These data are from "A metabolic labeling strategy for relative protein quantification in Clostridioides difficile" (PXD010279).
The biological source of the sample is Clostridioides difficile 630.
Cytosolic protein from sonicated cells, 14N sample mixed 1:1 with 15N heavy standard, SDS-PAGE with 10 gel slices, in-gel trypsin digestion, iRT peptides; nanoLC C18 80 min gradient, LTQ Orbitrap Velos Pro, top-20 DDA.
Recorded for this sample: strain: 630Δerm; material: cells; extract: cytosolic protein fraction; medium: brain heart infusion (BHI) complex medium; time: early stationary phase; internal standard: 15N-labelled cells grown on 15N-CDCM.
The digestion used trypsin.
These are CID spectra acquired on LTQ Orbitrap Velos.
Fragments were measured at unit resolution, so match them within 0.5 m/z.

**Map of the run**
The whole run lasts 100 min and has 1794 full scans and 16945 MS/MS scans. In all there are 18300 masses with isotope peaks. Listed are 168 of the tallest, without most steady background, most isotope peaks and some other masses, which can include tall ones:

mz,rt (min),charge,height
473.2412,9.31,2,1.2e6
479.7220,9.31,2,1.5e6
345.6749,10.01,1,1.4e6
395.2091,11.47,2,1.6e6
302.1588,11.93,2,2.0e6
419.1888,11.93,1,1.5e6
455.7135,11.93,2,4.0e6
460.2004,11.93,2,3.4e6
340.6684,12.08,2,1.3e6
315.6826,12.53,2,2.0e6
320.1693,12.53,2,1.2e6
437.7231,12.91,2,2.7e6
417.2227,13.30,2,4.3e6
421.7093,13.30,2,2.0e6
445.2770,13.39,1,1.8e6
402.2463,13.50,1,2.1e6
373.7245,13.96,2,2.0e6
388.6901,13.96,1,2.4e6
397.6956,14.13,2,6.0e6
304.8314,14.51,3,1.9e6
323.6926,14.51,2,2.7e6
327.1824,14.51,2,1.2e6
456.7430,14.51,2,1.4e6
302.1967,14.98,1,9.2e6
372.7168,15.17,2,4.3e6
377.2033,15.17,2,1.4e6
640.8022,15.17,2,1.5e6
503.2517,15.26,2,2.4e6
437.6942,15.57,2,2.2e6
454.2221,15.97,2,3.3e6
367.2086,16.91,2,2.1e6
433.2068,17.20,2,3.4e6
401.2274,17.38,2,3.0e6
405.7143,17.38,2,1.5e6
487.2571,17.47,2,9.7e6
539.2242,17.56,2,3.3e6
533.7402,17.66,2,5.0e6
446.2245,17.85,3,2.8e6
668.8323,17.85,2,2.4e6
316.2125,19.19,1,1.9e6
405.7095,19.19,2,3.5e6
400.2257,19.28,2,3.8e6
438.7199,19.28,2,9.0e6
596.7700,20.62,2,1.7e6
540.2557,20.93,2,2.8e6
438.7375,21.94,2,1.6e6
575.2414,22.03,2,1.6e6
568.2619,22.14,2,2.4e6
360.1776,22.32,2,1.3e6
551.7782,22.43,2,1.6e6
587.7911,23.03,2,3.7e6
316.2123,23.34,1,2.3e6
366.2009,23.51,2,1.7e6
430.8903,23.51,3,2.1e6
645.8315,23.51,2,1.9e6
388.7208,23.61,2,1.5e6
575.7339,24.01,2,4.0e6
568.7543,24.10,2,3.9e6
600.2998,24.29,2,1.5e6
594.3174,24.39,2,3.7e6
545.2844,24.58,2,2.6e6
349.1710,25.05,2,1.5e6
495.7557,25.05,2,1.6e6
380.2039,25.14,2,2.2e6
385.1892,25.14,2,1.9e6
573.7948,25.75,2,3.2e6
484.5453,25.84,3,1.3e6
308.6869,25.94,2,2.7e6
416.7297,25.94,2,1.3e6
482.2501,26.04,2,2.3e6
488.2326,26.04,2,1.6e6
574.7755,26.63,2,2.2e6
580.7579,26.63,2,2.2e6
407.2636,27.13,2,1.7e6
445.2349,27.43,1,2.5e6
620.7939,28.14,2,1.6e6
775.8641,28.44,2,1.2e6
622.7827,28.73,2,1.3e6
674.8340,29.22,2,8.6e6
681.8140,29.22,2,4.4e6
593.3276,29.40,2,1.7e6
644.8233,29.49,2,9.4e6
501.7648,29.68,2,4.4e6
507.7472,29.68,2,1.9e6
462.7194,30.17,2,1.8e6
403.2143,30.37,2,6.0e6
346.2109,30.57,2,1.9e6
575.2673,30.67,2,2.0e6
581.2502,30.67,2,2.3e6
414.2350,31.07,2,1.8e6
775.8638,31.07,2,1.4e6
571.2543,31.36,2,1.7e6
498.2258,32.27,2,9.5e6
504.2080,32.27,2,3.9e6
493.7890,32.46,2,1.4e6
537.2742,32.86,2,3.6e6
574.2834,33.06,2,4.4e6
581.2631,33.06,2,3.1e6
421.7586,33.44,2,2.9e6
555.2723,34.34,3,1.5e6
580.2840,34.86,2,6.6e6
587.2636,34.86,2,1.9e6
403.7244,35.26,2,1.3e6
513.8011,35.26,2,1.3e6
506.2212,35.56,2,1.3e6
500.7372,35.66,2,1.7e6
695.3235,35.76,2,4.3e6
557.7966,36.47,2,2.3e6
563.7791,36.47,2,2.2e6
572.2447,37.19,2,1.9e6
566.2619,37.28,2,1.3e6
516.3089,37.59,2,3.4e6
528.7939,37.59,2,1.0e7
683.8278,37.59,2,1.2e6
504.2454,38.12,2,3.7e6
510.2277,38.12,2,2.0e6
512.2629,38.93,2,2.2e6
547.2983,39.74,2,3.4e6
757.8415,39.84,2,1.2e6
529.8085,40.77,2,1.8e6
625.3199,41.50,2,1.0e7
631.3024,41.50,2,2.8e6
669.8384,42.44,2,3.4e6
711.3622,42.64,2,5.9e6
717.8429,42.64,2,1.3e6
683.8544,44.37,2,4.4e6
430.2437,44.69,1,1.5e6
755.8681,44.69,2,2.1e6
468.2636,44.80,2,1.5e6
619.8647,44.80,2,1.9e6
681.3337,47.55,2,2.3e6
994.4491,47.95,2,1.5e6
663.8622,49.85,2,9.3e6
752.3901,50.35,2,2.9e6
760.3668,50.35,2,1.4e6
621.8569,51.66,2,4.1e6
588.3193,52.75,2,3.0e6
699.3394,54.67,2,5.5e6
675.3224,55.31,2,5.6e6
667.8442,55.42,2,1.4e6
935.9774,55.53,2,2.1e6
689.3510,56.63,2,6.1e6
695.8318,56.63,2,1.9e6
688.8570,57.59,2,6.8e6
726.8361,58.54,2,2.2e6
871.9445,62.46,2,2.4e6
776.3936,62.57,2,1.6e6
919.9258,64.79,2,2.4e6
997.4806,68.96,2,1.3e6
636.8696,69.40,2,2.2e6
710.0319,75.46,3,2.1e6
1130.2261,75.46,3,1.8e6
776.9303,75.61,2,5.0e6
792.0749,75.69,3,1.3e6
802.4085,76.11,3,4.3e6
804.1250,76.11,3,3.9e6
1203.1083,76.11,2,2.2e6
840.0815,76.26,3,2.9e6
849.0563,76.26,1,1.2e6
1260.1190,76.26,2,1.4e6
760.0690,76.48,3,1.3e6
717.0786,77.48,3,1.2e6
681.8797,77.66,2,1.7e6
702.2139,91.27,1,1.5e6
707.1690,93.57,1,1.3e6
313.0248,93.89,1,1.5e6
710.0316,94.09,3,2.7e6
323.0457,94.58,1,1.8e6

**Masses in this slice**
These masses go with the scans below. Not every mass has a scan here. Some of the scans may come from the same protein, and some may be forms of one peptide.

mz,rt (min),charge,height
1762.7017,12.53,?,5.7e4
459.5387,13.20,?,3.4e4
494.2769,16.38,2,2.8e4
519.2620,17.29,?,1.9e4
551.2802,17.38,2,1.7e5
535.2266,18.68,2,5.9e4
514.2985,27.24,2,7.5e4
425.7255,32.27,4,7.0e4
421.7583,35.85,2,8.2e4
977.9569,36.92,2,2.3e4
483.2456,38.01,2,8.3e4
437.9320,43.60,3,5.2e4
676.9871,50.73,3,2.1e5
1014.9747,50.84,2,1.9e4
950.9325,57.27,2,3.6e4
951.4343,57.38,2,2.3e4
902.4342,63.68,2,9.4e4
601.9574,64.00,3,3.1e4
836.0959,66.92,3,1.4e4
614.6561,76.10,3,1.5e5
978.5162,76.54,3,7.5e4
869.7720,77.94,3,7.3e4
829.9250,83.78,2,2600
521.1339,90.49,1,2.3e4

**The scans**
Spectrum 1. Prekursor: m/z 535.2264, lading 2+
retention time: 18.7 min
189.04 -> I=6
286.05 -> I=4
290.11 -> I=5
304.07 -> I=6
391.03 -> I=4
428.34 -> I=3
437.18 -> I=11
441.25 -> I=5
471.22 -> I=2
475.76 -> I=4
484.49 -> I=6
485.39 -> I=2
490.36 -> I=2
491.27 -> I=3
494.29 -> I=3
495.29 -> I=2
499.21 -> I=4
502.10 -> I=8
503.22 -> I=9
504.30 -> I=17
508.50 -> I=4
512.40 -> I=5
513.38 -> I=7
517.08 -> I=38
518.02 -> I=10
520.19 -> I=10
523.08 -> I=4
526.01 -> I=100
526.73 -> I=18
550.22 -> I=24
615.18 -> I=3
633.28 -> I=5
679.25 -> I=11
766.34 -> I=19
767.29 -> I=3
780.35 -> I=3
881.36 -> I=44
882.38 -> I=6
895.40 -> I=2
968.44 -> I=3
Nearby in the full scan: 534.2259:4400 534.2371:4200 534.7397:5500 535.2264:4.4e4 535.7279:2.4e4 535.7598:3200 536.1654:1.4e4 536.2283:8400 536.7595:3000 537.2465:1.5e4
Peak assignments:
  290.11 y(2) +DR
  437.18 y(3) +M[Oxidation]
  550.22 y(4) +L
  679.25 y(5) +E
  766.34 y(6) +S
  881.36 y(7) +D
  441.25 y(7)^2+
  968.44 y(8) +S
  189.04 b(2) +TS
  304.07 b(3) +D
  391.03 b(4) +S
  520.19 b(5) +E
  633.28 b(6) +L
  780.35 b(7) +M[Oxidation]
  895.40 b(8) +D
  286.05 b(3)-H2O
  502.10 b(5)-H2O
  615.18 b(6)-H2O
  526.01 parent-H2O^2+
  767.29 y(6) 13C
  882.38 y(7) 13C
Shortlist:
1. TSDSELM[Oxidation]DR	0.99
Source protein: Peptidase, U32 family (CD630_07030, Q189P9)

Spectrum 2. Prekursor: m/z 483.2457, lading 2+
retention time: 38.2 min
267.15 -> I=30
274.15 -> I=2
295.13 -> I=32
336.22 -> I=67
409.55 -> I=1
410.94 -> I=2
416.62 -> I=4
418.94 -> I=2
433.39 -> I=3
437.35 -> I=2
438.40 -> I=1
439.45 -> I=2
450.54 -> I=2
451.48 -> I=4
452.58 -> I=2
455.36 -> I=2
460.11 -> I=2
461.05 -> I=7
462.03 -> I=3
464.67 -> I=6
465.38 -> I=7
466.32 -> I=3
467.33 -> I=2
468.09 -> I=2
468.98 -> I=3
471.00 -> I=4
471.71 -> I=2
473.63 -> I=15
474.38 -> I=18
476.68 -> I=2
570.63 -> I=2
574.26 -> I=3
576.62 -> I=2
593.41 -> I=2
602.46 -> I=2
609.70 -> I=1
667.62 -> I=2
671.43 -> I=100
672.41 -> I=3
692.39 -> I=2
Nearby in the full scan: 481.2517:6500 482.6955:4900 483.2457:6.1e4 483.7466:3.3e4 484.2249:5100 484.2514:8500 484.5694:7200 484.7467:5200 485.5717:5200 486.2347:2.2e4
Peak assignments:
  574.26 y(5)
  671.43 y(6) +P
  336.22 y(6)^2+
  295.13 b(2) +FF
  267.15 a(2)
  474.38 parent-H2O^2+
  672.41 y(6) 13C
Shortlist:
1. FFPGNEVR	0.95
Source protein: Glutamine--tRNA ligase (glnS, Q188C8)

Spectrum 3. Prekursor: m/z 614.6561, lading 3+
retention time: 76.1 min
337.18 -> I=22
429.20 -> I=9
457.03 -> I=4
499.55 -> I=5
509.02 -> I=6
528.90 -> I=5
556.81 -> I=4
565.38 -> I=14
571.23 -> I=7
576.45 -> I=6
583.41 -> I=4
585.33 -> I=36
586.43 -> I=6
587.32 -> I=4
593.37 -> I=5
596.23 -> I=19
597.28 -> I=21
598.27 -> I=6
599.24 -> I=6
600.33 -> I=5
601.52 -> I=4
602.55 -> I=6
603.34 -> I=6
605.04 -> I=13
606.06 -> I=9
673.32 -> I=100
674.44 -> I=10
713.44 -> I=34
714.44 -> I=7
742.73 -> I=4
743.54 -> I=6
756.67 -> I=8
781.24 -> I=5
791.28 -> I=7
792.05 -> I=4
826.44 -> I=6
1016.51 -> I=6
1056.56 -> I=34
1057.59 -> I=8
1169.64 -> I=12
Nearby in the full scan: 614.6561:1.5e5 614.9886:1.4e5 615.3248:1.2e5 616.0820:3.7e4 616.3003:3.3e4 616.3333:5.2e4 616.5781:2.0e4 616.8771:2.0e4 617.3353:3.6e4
Peak assignments:
  673.32 y(6)
  337.18 y(6)^2+
  1016.51 y(9) +DDI
  509.02 y(9)^2+
  565.38 y(10)^2+ +L
  713.44 b(6)
  826.44 b(7) +L
  1056.56 b(9) +DD
  528.90 b(9)^2+
  1169.64 b(10) +I
  585.33 b(10)^2+
  429.20 y(4)-H2O
  674.44 y(6) 13C
  714.44 b(6) 13C
  1057.59 b(9) 13C
Shortlist:
1. LFEPLILDDIPENEGK	0.45
2. LFEPLILDDLPENEGK	0.45
Source protein: Glutamine--tRNA ligase (glnS, Q188C8)

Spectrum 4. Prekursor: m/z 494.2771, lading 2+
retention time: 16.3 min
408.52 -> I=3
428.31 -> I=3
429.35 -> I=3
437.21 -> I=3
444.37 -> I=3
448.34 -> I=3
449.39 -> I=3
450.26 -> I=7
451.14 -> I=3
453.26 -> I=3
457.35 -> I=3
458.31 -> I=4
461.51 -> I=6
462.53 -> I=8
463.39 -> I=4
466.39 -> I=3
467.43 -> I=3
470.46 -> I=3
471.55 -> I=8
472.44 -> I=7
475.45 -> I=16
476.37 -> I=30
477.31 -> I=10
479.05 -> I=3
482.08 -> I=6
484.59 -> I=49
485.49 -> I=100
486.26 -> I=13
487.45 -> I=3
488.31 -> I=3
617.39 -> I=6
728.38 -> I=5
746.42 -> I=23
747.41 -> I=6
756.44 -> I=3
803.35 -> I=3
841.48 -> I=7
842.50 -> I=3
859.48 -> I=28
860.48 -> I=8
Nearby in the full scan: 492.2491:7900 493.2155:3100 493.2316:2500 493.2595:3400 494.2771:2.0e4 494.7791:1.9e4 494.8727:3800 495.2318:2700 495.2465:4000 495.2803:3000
Peak assignments:
  617.39 y(5)
  746.42 y(6) +E
  859.48 y(7) +L
  485.49 parent-H2O^2+
  747.41 y(6) 13C
  860.48 y(7) 13C
Shortlist:
1. KLEENNLK	0.90

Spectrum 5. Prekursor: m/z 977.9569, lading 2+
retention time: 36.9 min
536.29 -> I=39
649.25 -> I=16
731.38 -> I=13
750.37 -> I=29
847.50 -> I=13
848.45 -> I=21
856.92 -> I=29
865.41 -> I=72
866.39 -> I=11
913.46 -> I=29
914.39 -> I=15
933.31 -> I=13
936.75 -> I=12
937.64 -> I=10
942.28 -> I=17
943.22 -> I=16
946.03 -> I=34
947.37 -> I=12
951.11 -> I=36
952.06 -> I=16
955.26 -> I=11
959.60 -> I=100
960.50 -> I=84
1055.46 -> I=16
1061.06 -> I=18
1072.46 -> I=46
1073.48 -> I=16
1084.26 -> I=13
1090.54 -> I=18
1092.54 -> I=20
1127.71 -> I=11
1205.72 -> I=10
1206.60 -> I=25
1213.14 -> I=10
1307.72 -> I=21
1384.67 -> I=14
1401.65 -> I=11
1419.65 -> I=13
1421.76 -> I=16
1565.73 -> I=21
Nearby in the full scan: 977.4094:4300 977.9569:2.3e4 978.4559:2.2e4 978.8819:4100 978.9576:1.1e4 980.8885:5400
Peak assignments:
  536.29 y(5)
  649.25 y(6) +L
  750.37 y(7) +T
  865.41 y(8) +D
  1092.54 y(10) +NI
  1206.60 y(11) +N
  1307.72 y(12) +T
  1421.76 y(13) +N
  1565.73 y(15) +GS
  856.92 y(16)^2+ +M[Oxidation]
  913.46 y(17)^2+ +L
  1090.54 b(10)
  1419.65 b(13) +DTL
  847.50 y(8)-H2O
  731.38 b(7)-H2O
  1072.46 b(10)-H2O
  1401.65 b(13)-H2O
  866.39 y(8) 13C
Shortlist:
1. ELM[Oxidation]GSNTNNIDTLSNTSK	0.99
Source protein: Peptidase, U32 family (CD630_07030, Q189P9)

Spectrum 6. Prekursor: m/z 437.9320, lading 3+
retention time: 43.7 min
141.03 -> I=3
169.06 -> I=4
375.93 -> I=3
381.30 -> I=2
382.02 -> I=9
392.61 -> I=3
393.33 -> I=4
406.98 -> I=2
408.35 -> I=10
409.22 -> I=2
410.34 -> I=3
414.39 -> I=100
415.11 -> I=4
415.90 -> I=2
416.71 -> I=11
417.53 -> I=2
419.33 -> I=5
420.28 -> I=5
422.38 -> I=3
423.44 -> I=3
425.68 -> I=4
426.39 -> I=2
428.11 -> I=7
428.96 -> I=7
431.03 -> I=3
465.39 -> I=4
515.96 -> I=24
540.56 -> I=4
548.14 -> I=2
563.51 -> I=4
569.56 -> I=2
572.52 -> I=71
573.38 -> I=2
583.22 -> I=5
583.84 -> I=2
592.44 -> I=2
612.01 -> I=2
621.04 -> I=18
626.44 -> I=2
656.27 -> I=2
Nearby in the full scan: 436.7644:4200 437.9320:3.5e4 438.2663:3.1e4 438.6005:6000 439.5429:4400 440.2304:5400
Peak assignments:
  465.39 y(8)^2+
  515.96 y(9)^2+ +T
  572.52 y(10)^2+ +L
  382.02 y(10)^3+
  621.04 y(11)^2+ +P
  414.39 y(11)^3+
  169.06 b(2) +AP
  408.35 y(11)-H2O^3+
  141.03 a(2)
Shortlist:
1. APLTM[Oxidation]GVLRPLK	0.99
Source protein: Glutamine--tRNA ligase (glnS, Q188C8)

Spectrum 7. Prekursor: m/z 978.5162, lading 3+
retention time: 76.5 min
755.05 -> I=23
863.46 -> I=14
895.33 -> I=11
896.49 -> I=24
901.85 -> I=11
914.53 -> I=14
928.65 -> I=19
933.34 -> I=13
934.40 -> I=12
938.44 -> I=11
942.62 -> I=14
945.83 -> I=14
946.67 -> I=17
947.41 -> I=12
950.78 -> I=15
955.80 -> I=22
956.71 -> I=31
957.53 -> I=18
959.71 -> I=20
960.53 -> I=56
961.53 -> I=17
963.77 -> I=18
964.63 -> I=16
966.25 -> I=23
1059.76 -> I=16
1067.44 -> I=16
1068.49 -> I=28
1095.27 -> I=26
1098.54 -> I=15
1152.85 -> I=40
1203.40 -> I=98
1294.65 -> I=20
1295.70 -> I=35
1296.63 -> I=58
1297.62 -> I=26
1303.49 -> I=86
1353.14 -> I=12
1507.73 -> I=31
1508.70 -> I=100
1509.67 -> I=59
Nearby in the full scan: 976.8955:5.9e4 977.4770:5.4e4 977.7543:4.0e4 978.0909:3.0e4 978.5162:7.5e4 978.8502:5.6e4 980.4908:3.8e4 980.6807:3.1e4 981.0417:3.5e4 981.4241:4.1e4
Peak assignments:
  896.49 y(18)^2+
  1059.76 y(21)^2+ +NVI
  1095.27 y(22)^2+ +A
  1152.85 y(23)^2+ +D
  1203.40 y(24)^2+ +T
  1303.49 y(26)^2+ +SL
  1353.14 y(27)^2+ +V
  959.71 b(21)-H2O^2+
Shortlist:
1. DLVSLTDANVIVSGGLGLGGPEGFEM[Oxidation]LKK via the M+1 peak	0.80
2. DLVSLTDAN[Deamidated]VIVSGGLGLGGPEGFEM[Oxidation]LKK	0.05
Source protein: Alpha-subunit of electron transfer flavoprotein (etfA1, Q188I8)

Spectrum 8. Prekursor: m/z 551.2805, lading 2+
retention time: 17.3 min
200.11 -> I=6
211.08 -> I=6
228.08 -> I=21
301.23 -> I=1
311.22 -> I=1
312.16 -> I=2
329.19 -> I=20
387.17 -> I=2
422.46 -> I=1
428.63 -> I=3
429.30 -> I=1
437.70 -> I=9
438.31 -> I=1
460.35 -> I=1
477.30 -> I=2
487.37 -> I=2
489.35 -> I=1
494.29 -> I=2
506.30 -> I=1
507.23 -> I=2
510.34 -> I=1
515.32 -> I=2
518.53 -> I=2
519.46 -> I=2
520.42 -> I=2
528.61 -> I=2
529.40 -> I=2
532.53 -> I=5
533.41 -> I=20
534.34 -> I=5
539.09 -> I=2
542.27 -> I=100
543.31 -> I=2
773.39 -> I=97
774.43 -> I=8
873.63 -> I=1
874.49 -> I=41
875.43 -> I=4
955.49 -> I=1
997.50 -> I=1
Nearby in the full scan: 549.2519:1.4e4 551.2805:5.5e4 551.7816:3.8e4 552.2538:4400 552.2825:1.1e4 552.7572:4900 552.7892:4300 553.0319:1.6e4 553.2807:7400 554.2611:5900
Peak assignments:
  773.39 y(7)
  387.17 y(7)^2+
  874.49 y(8) +T
  437.70 y(8)^2+
  228.08 b(2) +NL
  329.19 b(3) +T
  428.63 y(8)-H2O^2+
  211.08 b(2)-NH3
  312.16 b(3)-NH3
  200.11 a(2)
  542.27 parent-H2O^2+
  774.43 y(7) 13C
  875.43 y(8) 13C
Shortlist:
1. NLTPSENAQK	0.99
Source protein: Rqc2 homolog RqcH (fbpA, Q182T2)

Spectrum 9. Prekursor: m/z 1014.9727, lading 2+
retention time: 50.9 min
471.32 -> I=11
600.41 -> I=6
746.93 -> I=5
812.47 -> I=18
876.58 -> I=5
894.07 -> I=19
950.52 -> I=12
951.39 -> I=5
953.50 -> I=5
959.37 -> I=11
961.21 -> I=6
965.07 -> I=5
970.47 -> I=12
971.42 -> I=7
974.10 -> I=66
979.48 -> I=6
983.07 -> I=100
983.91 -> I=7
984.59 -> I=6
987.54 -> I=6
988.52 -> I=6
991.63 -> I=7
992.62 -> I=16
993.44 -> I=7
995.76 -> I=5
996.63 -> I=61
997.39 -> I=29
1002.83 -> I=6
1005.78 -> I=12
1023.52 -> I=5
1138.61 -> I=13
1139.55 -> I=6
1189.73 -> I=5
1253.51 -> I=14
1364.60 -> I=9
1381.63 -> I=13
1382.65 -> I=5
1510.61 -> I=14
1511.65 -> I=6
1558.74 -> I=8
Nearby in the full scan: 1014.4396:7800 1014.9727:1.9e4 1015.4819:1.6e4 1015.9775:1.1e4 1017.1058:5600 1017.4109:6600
Peak assignments:
  471.32 y(4)
  600.41 y(5) +E
  876.58 y(7) +M[Oxidation]E
  1023.52 y(8) +F
  1138.61 y(9) +D
  1253.51 y(10) +D
  1381.63 y(11) +Q
  1510.61 y(12) +E
  812.47 y(13)^2+ +I
  894.07 y(14)^2+ +Y
  950.52 y(15)^2+ +L
  1558.74 b(12)
  1364.60 y(11)-NH3
  746.93 y(12)-H2O^2+
  1005.78 parent-H2O^2+
  1139.55 y(9) 13C
  1382.65 y(11) 13C
  1511.65 y(12) 13C
Shortlist:
1. ELYIEQDDFM[Oxidation]EEPVKK	0.99
Source protein: Glutamine--tRNA ligase (glnS, Q188C8)

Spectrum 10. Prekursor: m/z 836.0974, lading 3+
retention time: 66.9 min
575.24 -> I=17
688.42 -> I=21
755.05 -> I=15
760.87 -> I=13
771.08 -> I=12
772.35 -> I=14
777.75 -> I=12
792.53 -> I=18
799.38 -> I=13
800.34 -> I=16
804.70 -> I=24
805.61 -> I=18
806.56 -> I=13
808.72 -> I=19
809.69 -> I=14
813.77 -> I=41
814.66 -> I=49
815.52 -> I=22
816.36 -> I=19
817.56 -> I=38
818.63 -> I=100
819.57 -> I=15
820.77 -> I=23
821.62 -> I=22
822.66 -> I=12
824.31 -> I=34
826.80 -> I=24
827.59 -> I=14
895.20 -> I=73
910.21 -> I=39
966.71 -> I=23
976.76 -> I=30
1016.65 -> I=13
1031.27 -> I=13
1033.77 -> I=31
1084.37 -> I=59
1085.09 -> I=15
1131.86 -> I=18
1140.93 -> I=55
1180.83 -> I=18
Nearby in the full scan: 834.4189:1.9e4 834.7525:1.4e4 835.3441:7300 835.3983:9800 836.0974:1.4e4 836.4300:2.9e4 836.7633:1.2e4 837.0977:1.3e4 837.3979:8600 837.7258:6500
Peak assignments:
  575.24 y(5)
  688.42 y(6) +I
  817.56 y(7) +E
  895.20 y(15)^2+
  976.76 y(16)^2+ +Y
  1033.77 y(17)^2+ +N
  1084.37 y(18)^2+ +T
  1140.93 y(19)^2+ +I
  760.87 y(19)^3+
  910.21 b(15)^2+
  966.71 b(16)^2+ +I
  1031.27 b(17)^2+ +E
  1180.83 b(20)^2+ +NNA
  799.38 y(7)-H2O
  800.34 y(7)-NH3
Shortlist:
1. LIITNYPEDKIEM[Oxidation]LEIENNAK	0.99
Source protein: Glutamine--tRNA ligase (glnS, Q188C8)

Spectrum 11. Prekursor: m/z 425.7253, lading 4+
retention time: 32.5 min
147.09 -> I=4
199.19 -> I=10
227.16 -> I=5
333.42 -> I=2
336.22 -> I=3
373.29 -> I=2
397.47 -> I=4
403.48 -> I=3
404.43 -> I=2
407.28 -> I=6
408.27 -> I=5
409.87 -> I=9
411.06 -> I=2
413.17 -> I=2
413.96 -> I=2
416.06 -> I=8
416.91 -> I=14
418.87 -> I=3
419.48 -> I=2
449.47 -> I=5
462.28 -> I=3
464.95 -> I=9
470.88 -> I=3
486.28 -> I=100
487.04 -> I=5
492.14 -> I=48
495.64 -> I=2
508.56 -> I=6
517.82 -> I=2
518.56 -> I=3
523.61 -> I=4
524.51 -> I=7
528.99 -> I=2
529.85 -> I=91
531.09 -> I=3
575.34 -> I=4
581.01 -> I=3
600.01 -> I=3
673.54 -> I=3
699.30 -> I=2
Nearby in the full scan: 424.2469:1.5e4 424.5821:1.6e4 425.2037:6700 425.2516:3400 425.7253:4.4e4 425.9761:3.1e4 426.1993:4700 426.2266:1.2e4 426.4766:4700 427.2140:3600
Peak assignments: -
Shortlist: none found

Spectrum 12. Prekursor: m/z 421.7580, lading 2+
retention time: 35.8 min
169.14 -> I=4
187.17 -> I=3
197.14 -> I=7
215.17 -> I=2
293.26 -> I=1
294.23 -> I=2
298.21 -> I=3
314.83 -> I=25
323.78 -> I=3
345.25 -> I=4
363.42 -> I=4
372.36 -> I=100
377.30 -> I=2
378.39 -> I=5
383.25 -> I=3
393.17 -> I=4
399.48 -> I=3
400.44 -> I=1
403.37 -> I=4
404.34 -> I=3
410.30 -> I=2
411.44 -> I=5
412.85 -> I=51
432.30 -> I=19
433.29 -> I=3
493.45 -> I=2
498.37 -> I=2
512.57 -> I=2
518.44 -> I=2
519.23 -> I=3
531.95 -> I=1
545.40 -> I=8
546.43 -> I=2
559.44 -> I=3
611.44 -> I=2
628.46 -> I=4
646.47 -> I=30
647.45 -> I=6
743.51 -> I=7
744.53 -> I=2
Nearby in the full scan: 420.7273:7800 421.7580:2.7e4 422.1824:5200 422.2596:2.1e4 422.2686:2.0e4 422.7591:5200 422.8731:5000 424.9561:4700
Peak assignments:
  345.25 y(3) +GIR
  432.30 y(4) +S
  545.40 y(5) +I
  646.47 y(6) +T
  323.78 y(6)^2+
  743.51 y(7) +P
  372.36 y(7)^2+
  197.14 b(2) +VP
  298.21 b(3) +T
  411.44 b(4) +I
  498.37 b(5) +S
  628.46 y(6)-H2O
  314.83 y(6)-H2O^2+
  169.14 a(2)
  412.85 parent-H2O^2+
  433.29 y(4) 13C
  546.43 y(5) 13C
  647.45 y(6) 13C
  744.53 y(7) 13C
Shortlist:
1. VPTISGIR	0.99
Source protein: Glutamine--tRNA ligase (glnS, Q188C8)

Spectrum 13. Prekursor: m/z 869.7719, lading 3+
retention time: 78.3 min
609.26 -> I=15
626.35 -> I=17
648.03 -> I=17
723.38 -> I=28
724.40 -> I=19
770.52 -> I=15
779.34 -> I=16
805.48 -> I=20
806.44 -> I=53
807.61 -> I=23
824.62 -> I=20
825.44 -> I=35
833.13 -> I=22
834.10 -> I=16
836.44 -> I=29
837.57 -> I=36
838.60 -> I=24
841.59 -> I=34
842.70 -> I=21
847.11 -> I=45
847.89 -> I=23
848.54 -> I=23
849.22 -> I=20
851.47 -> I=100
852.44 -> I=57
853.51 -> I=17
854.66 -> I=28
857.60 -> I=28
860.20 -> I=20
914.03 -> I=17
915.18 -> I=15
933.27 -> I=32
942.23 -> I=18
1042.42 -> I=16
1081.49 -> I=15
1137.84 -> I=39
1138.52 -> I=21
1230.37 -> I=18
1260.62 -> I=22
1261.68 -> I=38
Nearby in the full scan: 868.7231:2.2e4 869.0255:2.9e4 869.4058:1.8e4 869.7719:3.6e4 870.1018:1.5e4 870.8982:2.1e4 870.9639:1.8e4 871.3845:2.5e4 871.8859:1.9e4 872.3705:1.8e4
Peak assignments: -
Shortlist: no confident match

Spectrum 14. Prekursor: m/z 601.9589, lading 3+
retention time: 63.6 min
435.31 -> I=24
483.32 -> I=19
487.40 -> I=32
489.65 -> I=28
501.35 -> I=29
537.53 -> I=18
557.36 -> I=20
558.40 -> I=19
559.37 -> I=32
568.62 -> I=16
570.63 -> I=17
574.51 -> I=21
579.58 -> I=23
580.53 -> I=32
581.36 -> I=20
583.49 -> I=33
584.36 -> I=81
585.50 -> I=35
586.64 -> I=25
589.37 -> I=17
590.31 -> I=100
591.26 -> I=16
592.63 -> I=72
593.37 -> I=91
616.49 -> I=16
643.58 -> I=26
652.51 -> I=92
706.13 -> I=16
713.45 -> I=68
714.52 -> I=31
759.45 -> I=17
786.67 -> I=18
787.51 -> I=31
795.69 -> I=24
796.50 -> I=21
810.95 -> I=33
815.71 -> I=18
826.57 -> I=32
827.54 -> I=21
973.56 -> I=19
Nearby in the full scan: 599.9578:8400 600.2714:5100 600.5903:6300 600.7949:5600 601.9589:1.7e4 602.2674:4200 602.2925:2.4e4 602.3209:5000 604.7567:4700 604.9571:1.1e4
Peak assignments:
  435.31 y(3) +FLR
  713.45 y(5) +DY
  826.57 y(6) +L
  973.56 y(7) +M[Oxidation]
  487.40 y(7)^2+
  652.51 y(10)^2+ +DSQ
  501.35 b(5)
  616.49 b(6) +D
  489.65 b(9)^2+ +SQM[Oxidation]
  815.71 b(14)^2+
  483.32 b(5)-H2O
  537.53 b(10)-H2O^2+
  714.52 y(5) 13C
  827.54 y(6) 13C
Shortlist:
1. VNSTVDSQM[Oxidation]LDYFLR	0.99
Source protein: Glutamine--tRNA ligase (glnS, Q188C8)

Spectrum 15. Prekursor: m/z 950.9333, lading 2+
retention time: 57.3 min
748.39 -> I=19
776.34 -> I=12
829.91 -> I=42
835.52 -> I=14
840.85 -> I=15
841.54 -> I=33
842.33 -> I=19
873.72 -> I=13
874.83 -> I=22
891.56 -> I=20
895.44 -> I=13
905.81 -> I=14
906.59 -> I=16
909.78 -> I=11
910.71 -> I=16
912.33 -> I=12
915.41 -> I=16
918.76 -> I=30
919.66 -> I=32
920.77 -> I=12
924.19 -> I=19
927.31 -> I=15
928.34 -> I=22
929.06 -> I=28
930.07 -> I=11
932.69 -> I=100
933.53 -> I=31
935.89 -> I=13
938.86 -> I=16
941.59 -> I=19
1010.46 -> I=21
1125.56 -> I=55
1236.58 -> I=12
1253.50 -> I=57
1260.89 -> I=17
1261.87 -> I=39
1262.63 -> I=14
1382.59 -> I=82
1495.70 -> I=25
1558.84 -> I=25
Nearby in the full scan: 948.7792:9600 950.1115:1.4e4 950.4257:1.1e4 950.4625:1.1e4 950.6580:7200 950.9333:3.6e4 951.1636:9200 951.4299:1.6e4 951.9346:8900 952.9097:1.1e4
Compared with scan 9, this peptide measures about 128.08 Da lighter. Shifted by that mass: scan 9's y(8) to 895.44 (y(7) here), y(9) to 1010.46 (y(8) here), y(10) to 1125.56 (y(9) here), y(11) to 1253.50 (y(10) here), y(12) to 1382.59 (y(11) here).
Peak assignments:
  895.44 y(7)
  1010.46 y(8) +D
  1125.56 y(9) +D
  1253.50 y(10) +Q
  1382.59 y(11) +E
  1495.70 y(12) +I
  829.91 y(13)^2+ +Y
  776.34 b(6)
  891.56 b(7) +D
  1236.58 y(10)-NH3
Shortlist:
1. ELYIEQDDFM[Oxidation]EEPVK	0.99
Source protein: Glutamine--tRNA ligase (glnS, Q188C8)

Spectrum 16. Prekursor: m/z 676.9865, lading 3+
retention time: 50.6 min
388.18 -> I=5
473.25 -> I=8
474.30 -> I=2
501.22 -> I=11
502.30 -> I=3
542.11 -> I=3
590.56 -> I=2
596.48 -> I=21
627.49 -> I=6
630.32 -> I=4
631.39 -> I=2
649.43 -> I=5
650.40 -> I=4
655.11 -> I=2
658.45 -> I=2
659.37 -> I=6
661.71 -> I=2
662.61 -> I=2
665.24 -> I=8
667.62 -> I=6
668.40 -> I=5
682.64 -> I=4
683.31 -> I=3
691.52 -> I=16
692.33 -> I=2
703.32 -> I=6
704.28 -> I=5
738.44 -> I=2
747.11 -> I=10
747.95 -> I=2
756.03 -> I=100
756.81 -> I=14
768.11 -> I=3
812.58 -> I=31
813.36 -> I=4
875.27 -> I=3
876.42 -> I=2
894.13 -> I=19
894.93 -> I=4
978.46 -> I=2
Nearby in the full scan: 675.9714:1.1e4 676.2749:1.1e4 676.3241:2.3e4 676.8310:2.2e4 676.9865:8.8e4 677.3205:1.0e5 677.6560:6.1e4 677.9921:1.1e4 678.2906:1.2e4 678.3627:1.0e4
Peak assignments:
  627.49 y(10)^2+
  691.52 y(11)^2+ +Q
  756.03 y(12)^2+ +E
  812.58 y(13)^2+ +I
  894.13 y(14)^2+ +Y
  596.48 y(14)^3+
  747.11 y(12)-H2O^2+
  388.18 b(3)-H2O
  501.22 b(4)-H2O
  630.32 b(5)-H2O
  502.30 b(4)-H2O 13C
Shortlist:
1. ELYIEQDDFM[Oxidation]EEPVKK	0.90
Source protein: Glutamine--tRNA ligase (glnS, Q188C8)

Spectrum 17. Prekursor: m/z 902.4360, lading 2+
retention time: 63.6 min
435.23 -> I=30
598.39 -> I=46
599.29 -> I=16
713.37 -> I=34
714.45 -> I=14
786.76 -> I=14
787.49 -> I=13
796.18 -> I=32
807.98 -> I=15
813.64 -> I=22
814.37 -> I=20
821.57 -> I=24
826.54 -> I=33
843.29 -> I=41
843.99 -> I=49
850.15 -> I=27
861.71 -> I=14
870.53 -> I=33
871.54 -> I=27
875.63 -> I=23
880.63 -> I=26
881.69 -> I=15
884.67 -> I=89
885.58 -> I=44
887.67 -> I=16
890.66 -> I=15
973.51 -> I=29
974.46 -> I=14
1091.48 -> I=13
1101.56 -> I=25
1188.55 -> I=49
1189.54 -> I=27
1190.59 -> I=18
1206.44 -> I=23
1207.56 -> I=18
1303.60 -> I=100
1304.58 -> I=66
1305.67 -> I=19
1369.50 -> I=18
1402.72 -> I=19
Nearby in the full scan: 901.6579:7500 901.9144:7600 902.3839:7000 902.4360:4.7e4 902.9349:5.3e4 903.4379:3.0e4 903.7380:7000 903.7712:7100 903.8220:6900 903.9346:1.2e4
The same neutral mass as scan 14, at another charge and at about the same time. The peaks in common include that scan's y(3), y(5), y(6) and y(7).
Peak assignments:
  435.23 y(3) +FLR
  598.39 y(4) +Y
  713.37 y(5) +D
  826.54 y(6) +L
  973.51 y(7) +M[Oxidation]
  1101.56 y(8) +Q
  1188.55 y(9) +S
  1303.60 y(10) +D
  1402.72 y(11) +V
  796.18 y(13)^2+ +ST
  1091.48 b(10)
  1206.44 b(11) +D
  1369.50 b(12) +Y
  814.37 b(8)-NH3
  714.45 y(5) 13C
  974.46 y(7) 13C
  1207.56 b(11) 13C
  1304.58 y(10) 13C
Shortlist:
1. VNSTVDSQM[Oxidation]LDYFLR	0.99
Source protein: Glutamine--tRNA ligase (glnS, Q188C8)

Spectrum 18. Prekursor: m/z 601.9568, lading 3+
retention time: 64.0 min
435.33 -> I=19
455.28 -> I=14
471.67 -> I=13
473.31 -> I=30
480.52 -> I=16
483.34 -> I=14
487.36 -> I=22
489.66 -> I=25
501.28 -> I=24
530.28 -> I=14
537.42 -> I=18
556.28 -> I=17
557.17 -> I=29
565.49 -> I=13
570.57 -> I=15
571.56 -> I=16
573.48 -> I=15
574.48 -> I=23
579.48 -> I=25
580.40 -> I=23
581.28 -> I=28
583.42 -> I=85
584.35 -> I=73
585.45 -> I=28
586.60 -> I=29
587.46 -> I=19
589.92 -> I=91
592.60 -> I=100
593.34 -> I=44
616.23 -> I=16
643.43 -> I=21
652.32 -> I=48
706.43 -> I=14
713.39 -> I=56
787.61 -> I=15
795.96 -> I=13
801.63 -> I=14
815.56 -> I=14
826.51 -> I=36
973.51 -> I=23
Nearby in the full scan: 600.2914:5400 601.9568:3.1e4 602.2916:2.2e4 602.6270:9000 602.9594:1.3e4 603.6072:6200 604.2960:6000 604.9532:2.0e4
Same precursor as scan 14 and at about the same time. Shared peaks include scan 14's b(9)^2+, b(14)^2+, y(3), y(5), y(6), y(7), y(7)^2+ and y(10)^2+.
Peak assignments:
  435.33 y(3) +FLR
  713.39 y(5) +DY
  826.51 y(6) +L
  973.51 y(7) +M[Oxidation]
  487.36 y(7)^2+
  652.32 y(10)^2+ +DSQ
  795.96 y(13)^2+ +STV
  501.28 b(5)
  616.23 b(6) +D
  489.66 b(9)^2+ +SQM[Oxidation]
  815.56 b(14)^2+
  537.42 b(10)-H2O^2+
  473.31 a(5)
Shortlist:
1. VNSTVDSQM[Oxidation]LDYFLR	0.99
Source protein: Glutamine--tRNA ligase (glnS, Q188C8)

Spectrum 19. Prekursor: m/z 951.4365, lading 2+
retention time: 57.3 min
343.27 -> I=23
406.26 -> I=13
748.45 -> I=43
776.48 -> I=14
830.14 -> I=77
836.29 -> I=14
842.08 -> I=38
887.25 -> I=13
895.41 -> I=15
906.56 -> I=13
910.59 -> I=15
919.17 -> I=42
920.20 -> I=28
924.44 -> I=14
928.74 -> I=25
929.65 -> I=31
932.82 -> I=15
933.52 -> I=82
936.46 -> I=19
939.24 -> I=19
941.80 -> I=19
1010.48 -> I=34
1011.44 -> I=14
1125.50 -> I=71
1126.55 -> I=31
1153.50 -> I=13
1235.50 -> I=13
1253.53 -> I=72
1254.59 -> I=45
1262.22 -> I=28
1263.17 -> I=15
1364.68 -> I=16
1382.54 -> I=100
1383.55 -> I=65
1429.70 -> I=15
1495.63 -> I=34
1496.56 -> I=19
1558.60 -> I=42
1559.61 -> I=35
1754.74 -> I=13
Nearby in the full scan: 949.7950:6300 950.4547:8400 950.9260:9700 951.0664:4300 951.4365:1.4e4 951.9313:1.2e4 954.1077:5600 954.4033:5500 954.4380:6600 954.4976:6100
Peak assignments:
  343.27 y(3) +PVK
  895.41 y(7)
  1010.48 y(8) +D
  1125.50 y(9) +D
  1253.53 y(10) +Q
  1382.54 y(11) +E
  1495.63 y(12) +I
  830.14 y(13)^2+ +Y
  406.26 b(3) +ELY
  776.48 b(6) +IEQ
  1153.50 b(9) +DDF
  1429.70 b(11) +M[Oxidation]E
  1558.60 b(12) +E
  1754.74 b(14) +PV
  1235.50 y(10)-H2O
  748.45 y(6) or y(12)^2+
  941.80 parent-H2O^2+
  1011.44 y(8) 13C
  1126.55 y(9) 13C
  1254.59 y(10) 13C
  1383.55 y(11) 13C
  1496.56 y(12) 13C
  1559.61 b(12) 13C
Shortlist:
1. ELYIEQDDFM[Oxidation]EEPVK via the M+1 peak	0.99
Source protein: Glutamine--tRNA ligase (glnS, Q188C8)

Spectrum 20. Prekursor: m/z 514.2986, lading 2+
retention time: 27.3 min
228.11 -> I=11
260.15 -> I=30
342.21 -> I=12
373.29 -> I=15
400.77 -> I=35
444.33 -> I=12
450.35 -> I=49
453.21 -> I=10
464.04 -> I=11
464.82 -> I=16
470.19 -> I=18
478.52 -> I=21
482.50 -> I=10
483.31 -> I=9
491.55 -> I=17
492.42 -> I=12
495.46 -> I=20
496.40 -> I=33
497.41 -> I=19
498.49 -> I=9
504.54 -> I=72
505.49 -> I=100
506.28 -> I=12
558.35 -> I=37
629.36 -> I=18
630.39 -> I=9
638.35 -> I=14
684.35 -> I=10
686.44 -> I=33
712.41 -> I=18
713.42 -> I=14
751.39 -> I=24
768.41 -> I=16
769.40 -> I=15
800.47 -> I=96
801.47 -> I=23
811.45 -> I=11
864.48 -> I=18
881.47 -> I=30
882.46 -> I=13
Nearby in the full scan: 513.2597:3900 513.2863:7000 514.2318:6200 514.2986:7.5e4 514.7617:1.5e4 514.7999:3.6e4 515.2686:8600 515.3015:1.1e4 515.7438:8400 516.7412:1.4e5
Peak assignments:
  260.15 y(2) +IK
  373.29 y(3) +I
  444.33 y(4) +A
  558.35 y(5) +N
  686.44 y(6) +Q
  800.47 y(7) +N
  400.77 y(7)^2+
  450.35 y(8)^2+ +V
  228.11 b(3) +AGV
  342.21 b(4) +N
  470.19 b(5) +Q
  768.41 b(8) +NAI
  881.47 b(9) +I
  453.21 b(5)-NH3
  638.35 b(7)-NH3
  751.39 b(8)-NH3
  864.48 b(9)-NH3
  505.49 parent-H2O^2+
  801.47 y(7) 13C
Shortlist:
1. AGVNQNAIIK	0.99
Source protein: Rqc2 homolog RqcH (fbpA, Q182T2)

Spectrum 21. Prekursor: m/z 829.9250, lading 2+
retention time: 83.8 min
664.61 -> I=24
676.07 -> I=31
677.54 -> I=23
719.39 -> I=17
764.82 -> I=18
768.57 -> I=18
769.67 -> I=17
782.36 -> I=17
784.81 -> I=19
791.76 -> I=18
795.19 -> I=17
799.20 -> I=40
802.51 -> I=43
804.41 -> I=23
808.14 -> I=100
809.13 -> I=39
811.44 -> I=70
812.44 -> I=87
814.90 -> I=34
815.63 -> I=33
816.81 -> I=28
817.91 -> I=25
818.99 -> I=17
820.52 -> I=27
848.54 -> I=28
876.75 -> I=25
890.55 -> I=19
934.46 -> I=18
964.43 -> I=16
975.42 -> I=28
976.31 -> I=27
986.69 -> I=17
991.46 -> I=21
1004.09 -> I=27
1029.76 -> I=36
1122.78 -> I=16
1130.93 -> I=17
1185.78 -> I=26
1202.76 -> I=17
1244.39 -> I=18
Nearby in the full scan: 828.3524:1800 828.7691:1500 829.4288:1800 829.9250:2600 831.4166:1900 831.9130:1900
Peak assignments: -
Shortlist: no peptide assigned

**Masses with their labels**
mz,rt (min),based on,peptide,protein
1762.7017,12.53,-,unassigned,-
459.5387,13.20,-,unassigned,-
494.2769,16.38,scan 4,KLEENNLK,-
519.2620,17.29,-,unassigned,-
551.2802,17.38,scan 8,NLTPSENAQK,fbpA
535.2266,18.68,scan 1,TSDSELM[Oxidation]DR,"Peptidase, U32 family (Q189P9)"
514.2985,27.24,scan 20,AGVNQNAIIK,fbpA
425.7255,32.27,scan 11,unassigned,-
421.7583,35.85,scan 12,VPTISGIR,glnS
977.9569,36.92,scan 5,ELM[Oxidation]GSNTNNIDTLSNTSK,"Peptidase, U32 family (Q189P9)"
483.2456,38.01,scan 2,FFPGNEVR,glnS
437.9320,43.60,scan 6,APLTM[Oxidation]GVLRPLK,glnS
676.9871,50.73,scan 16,ELYIEQDDFM[Oxidation]EEPVKK,glnS
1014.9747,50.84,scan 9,ELYIEQDDFM[Oxidation]EEPVKK,glnS
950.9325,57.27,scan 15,ELYIEQDDFM[Oxidation]EEPVK,glnS
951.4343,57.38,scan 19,ELYIEQDDFM[Oxidation]EEPVK via the M+1 peak,glnS
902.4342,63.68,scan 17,VNSTVDSQM[Oxidation]LDYFLR,glnS
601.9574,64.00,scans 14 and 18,VNSTVDSQM[Oxidation]LDYFLR,glnS
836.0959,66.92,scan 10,LIITNYPEDKIEM[Oxidation]LEIENNAK,glnS
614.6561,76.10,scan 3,LFEPLILDDIPENEGK (I or L uncertain),glnS
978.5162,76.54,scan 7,DLVSLTDANVIVSGGLGLGGPEGFEM[Oxidation]LKK via the M+1 peak (uncertain),etfA1
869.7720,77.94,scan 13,unassigned,-
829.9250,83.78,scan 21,unassigned,-
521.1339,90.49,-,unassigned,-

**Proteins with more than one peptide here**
- Scans 1 and 5: 2 peptides of Peptidase, U32 family (CD630_07030, Q189P9). These scans cover residues 387-395 and 601-618 of its 866 residues.
- Scans 2, 3, 6, 9, 10, 12, 14, 15, 16, 17, 18 and 19: 8 peptides of Glutamine--tRNA ligase (glnS, Q188C8). These scans cover residues 289-296, 317-331, 338-370, 384-399, 403-410 and 471-486 of its 554 residues.
- Scans 8 and 20: 2 peptides of Rqc2 homolog RqcH (fbpA, Q182T2). These scans cover residues 217-226 and 383-392 of its 591 residues.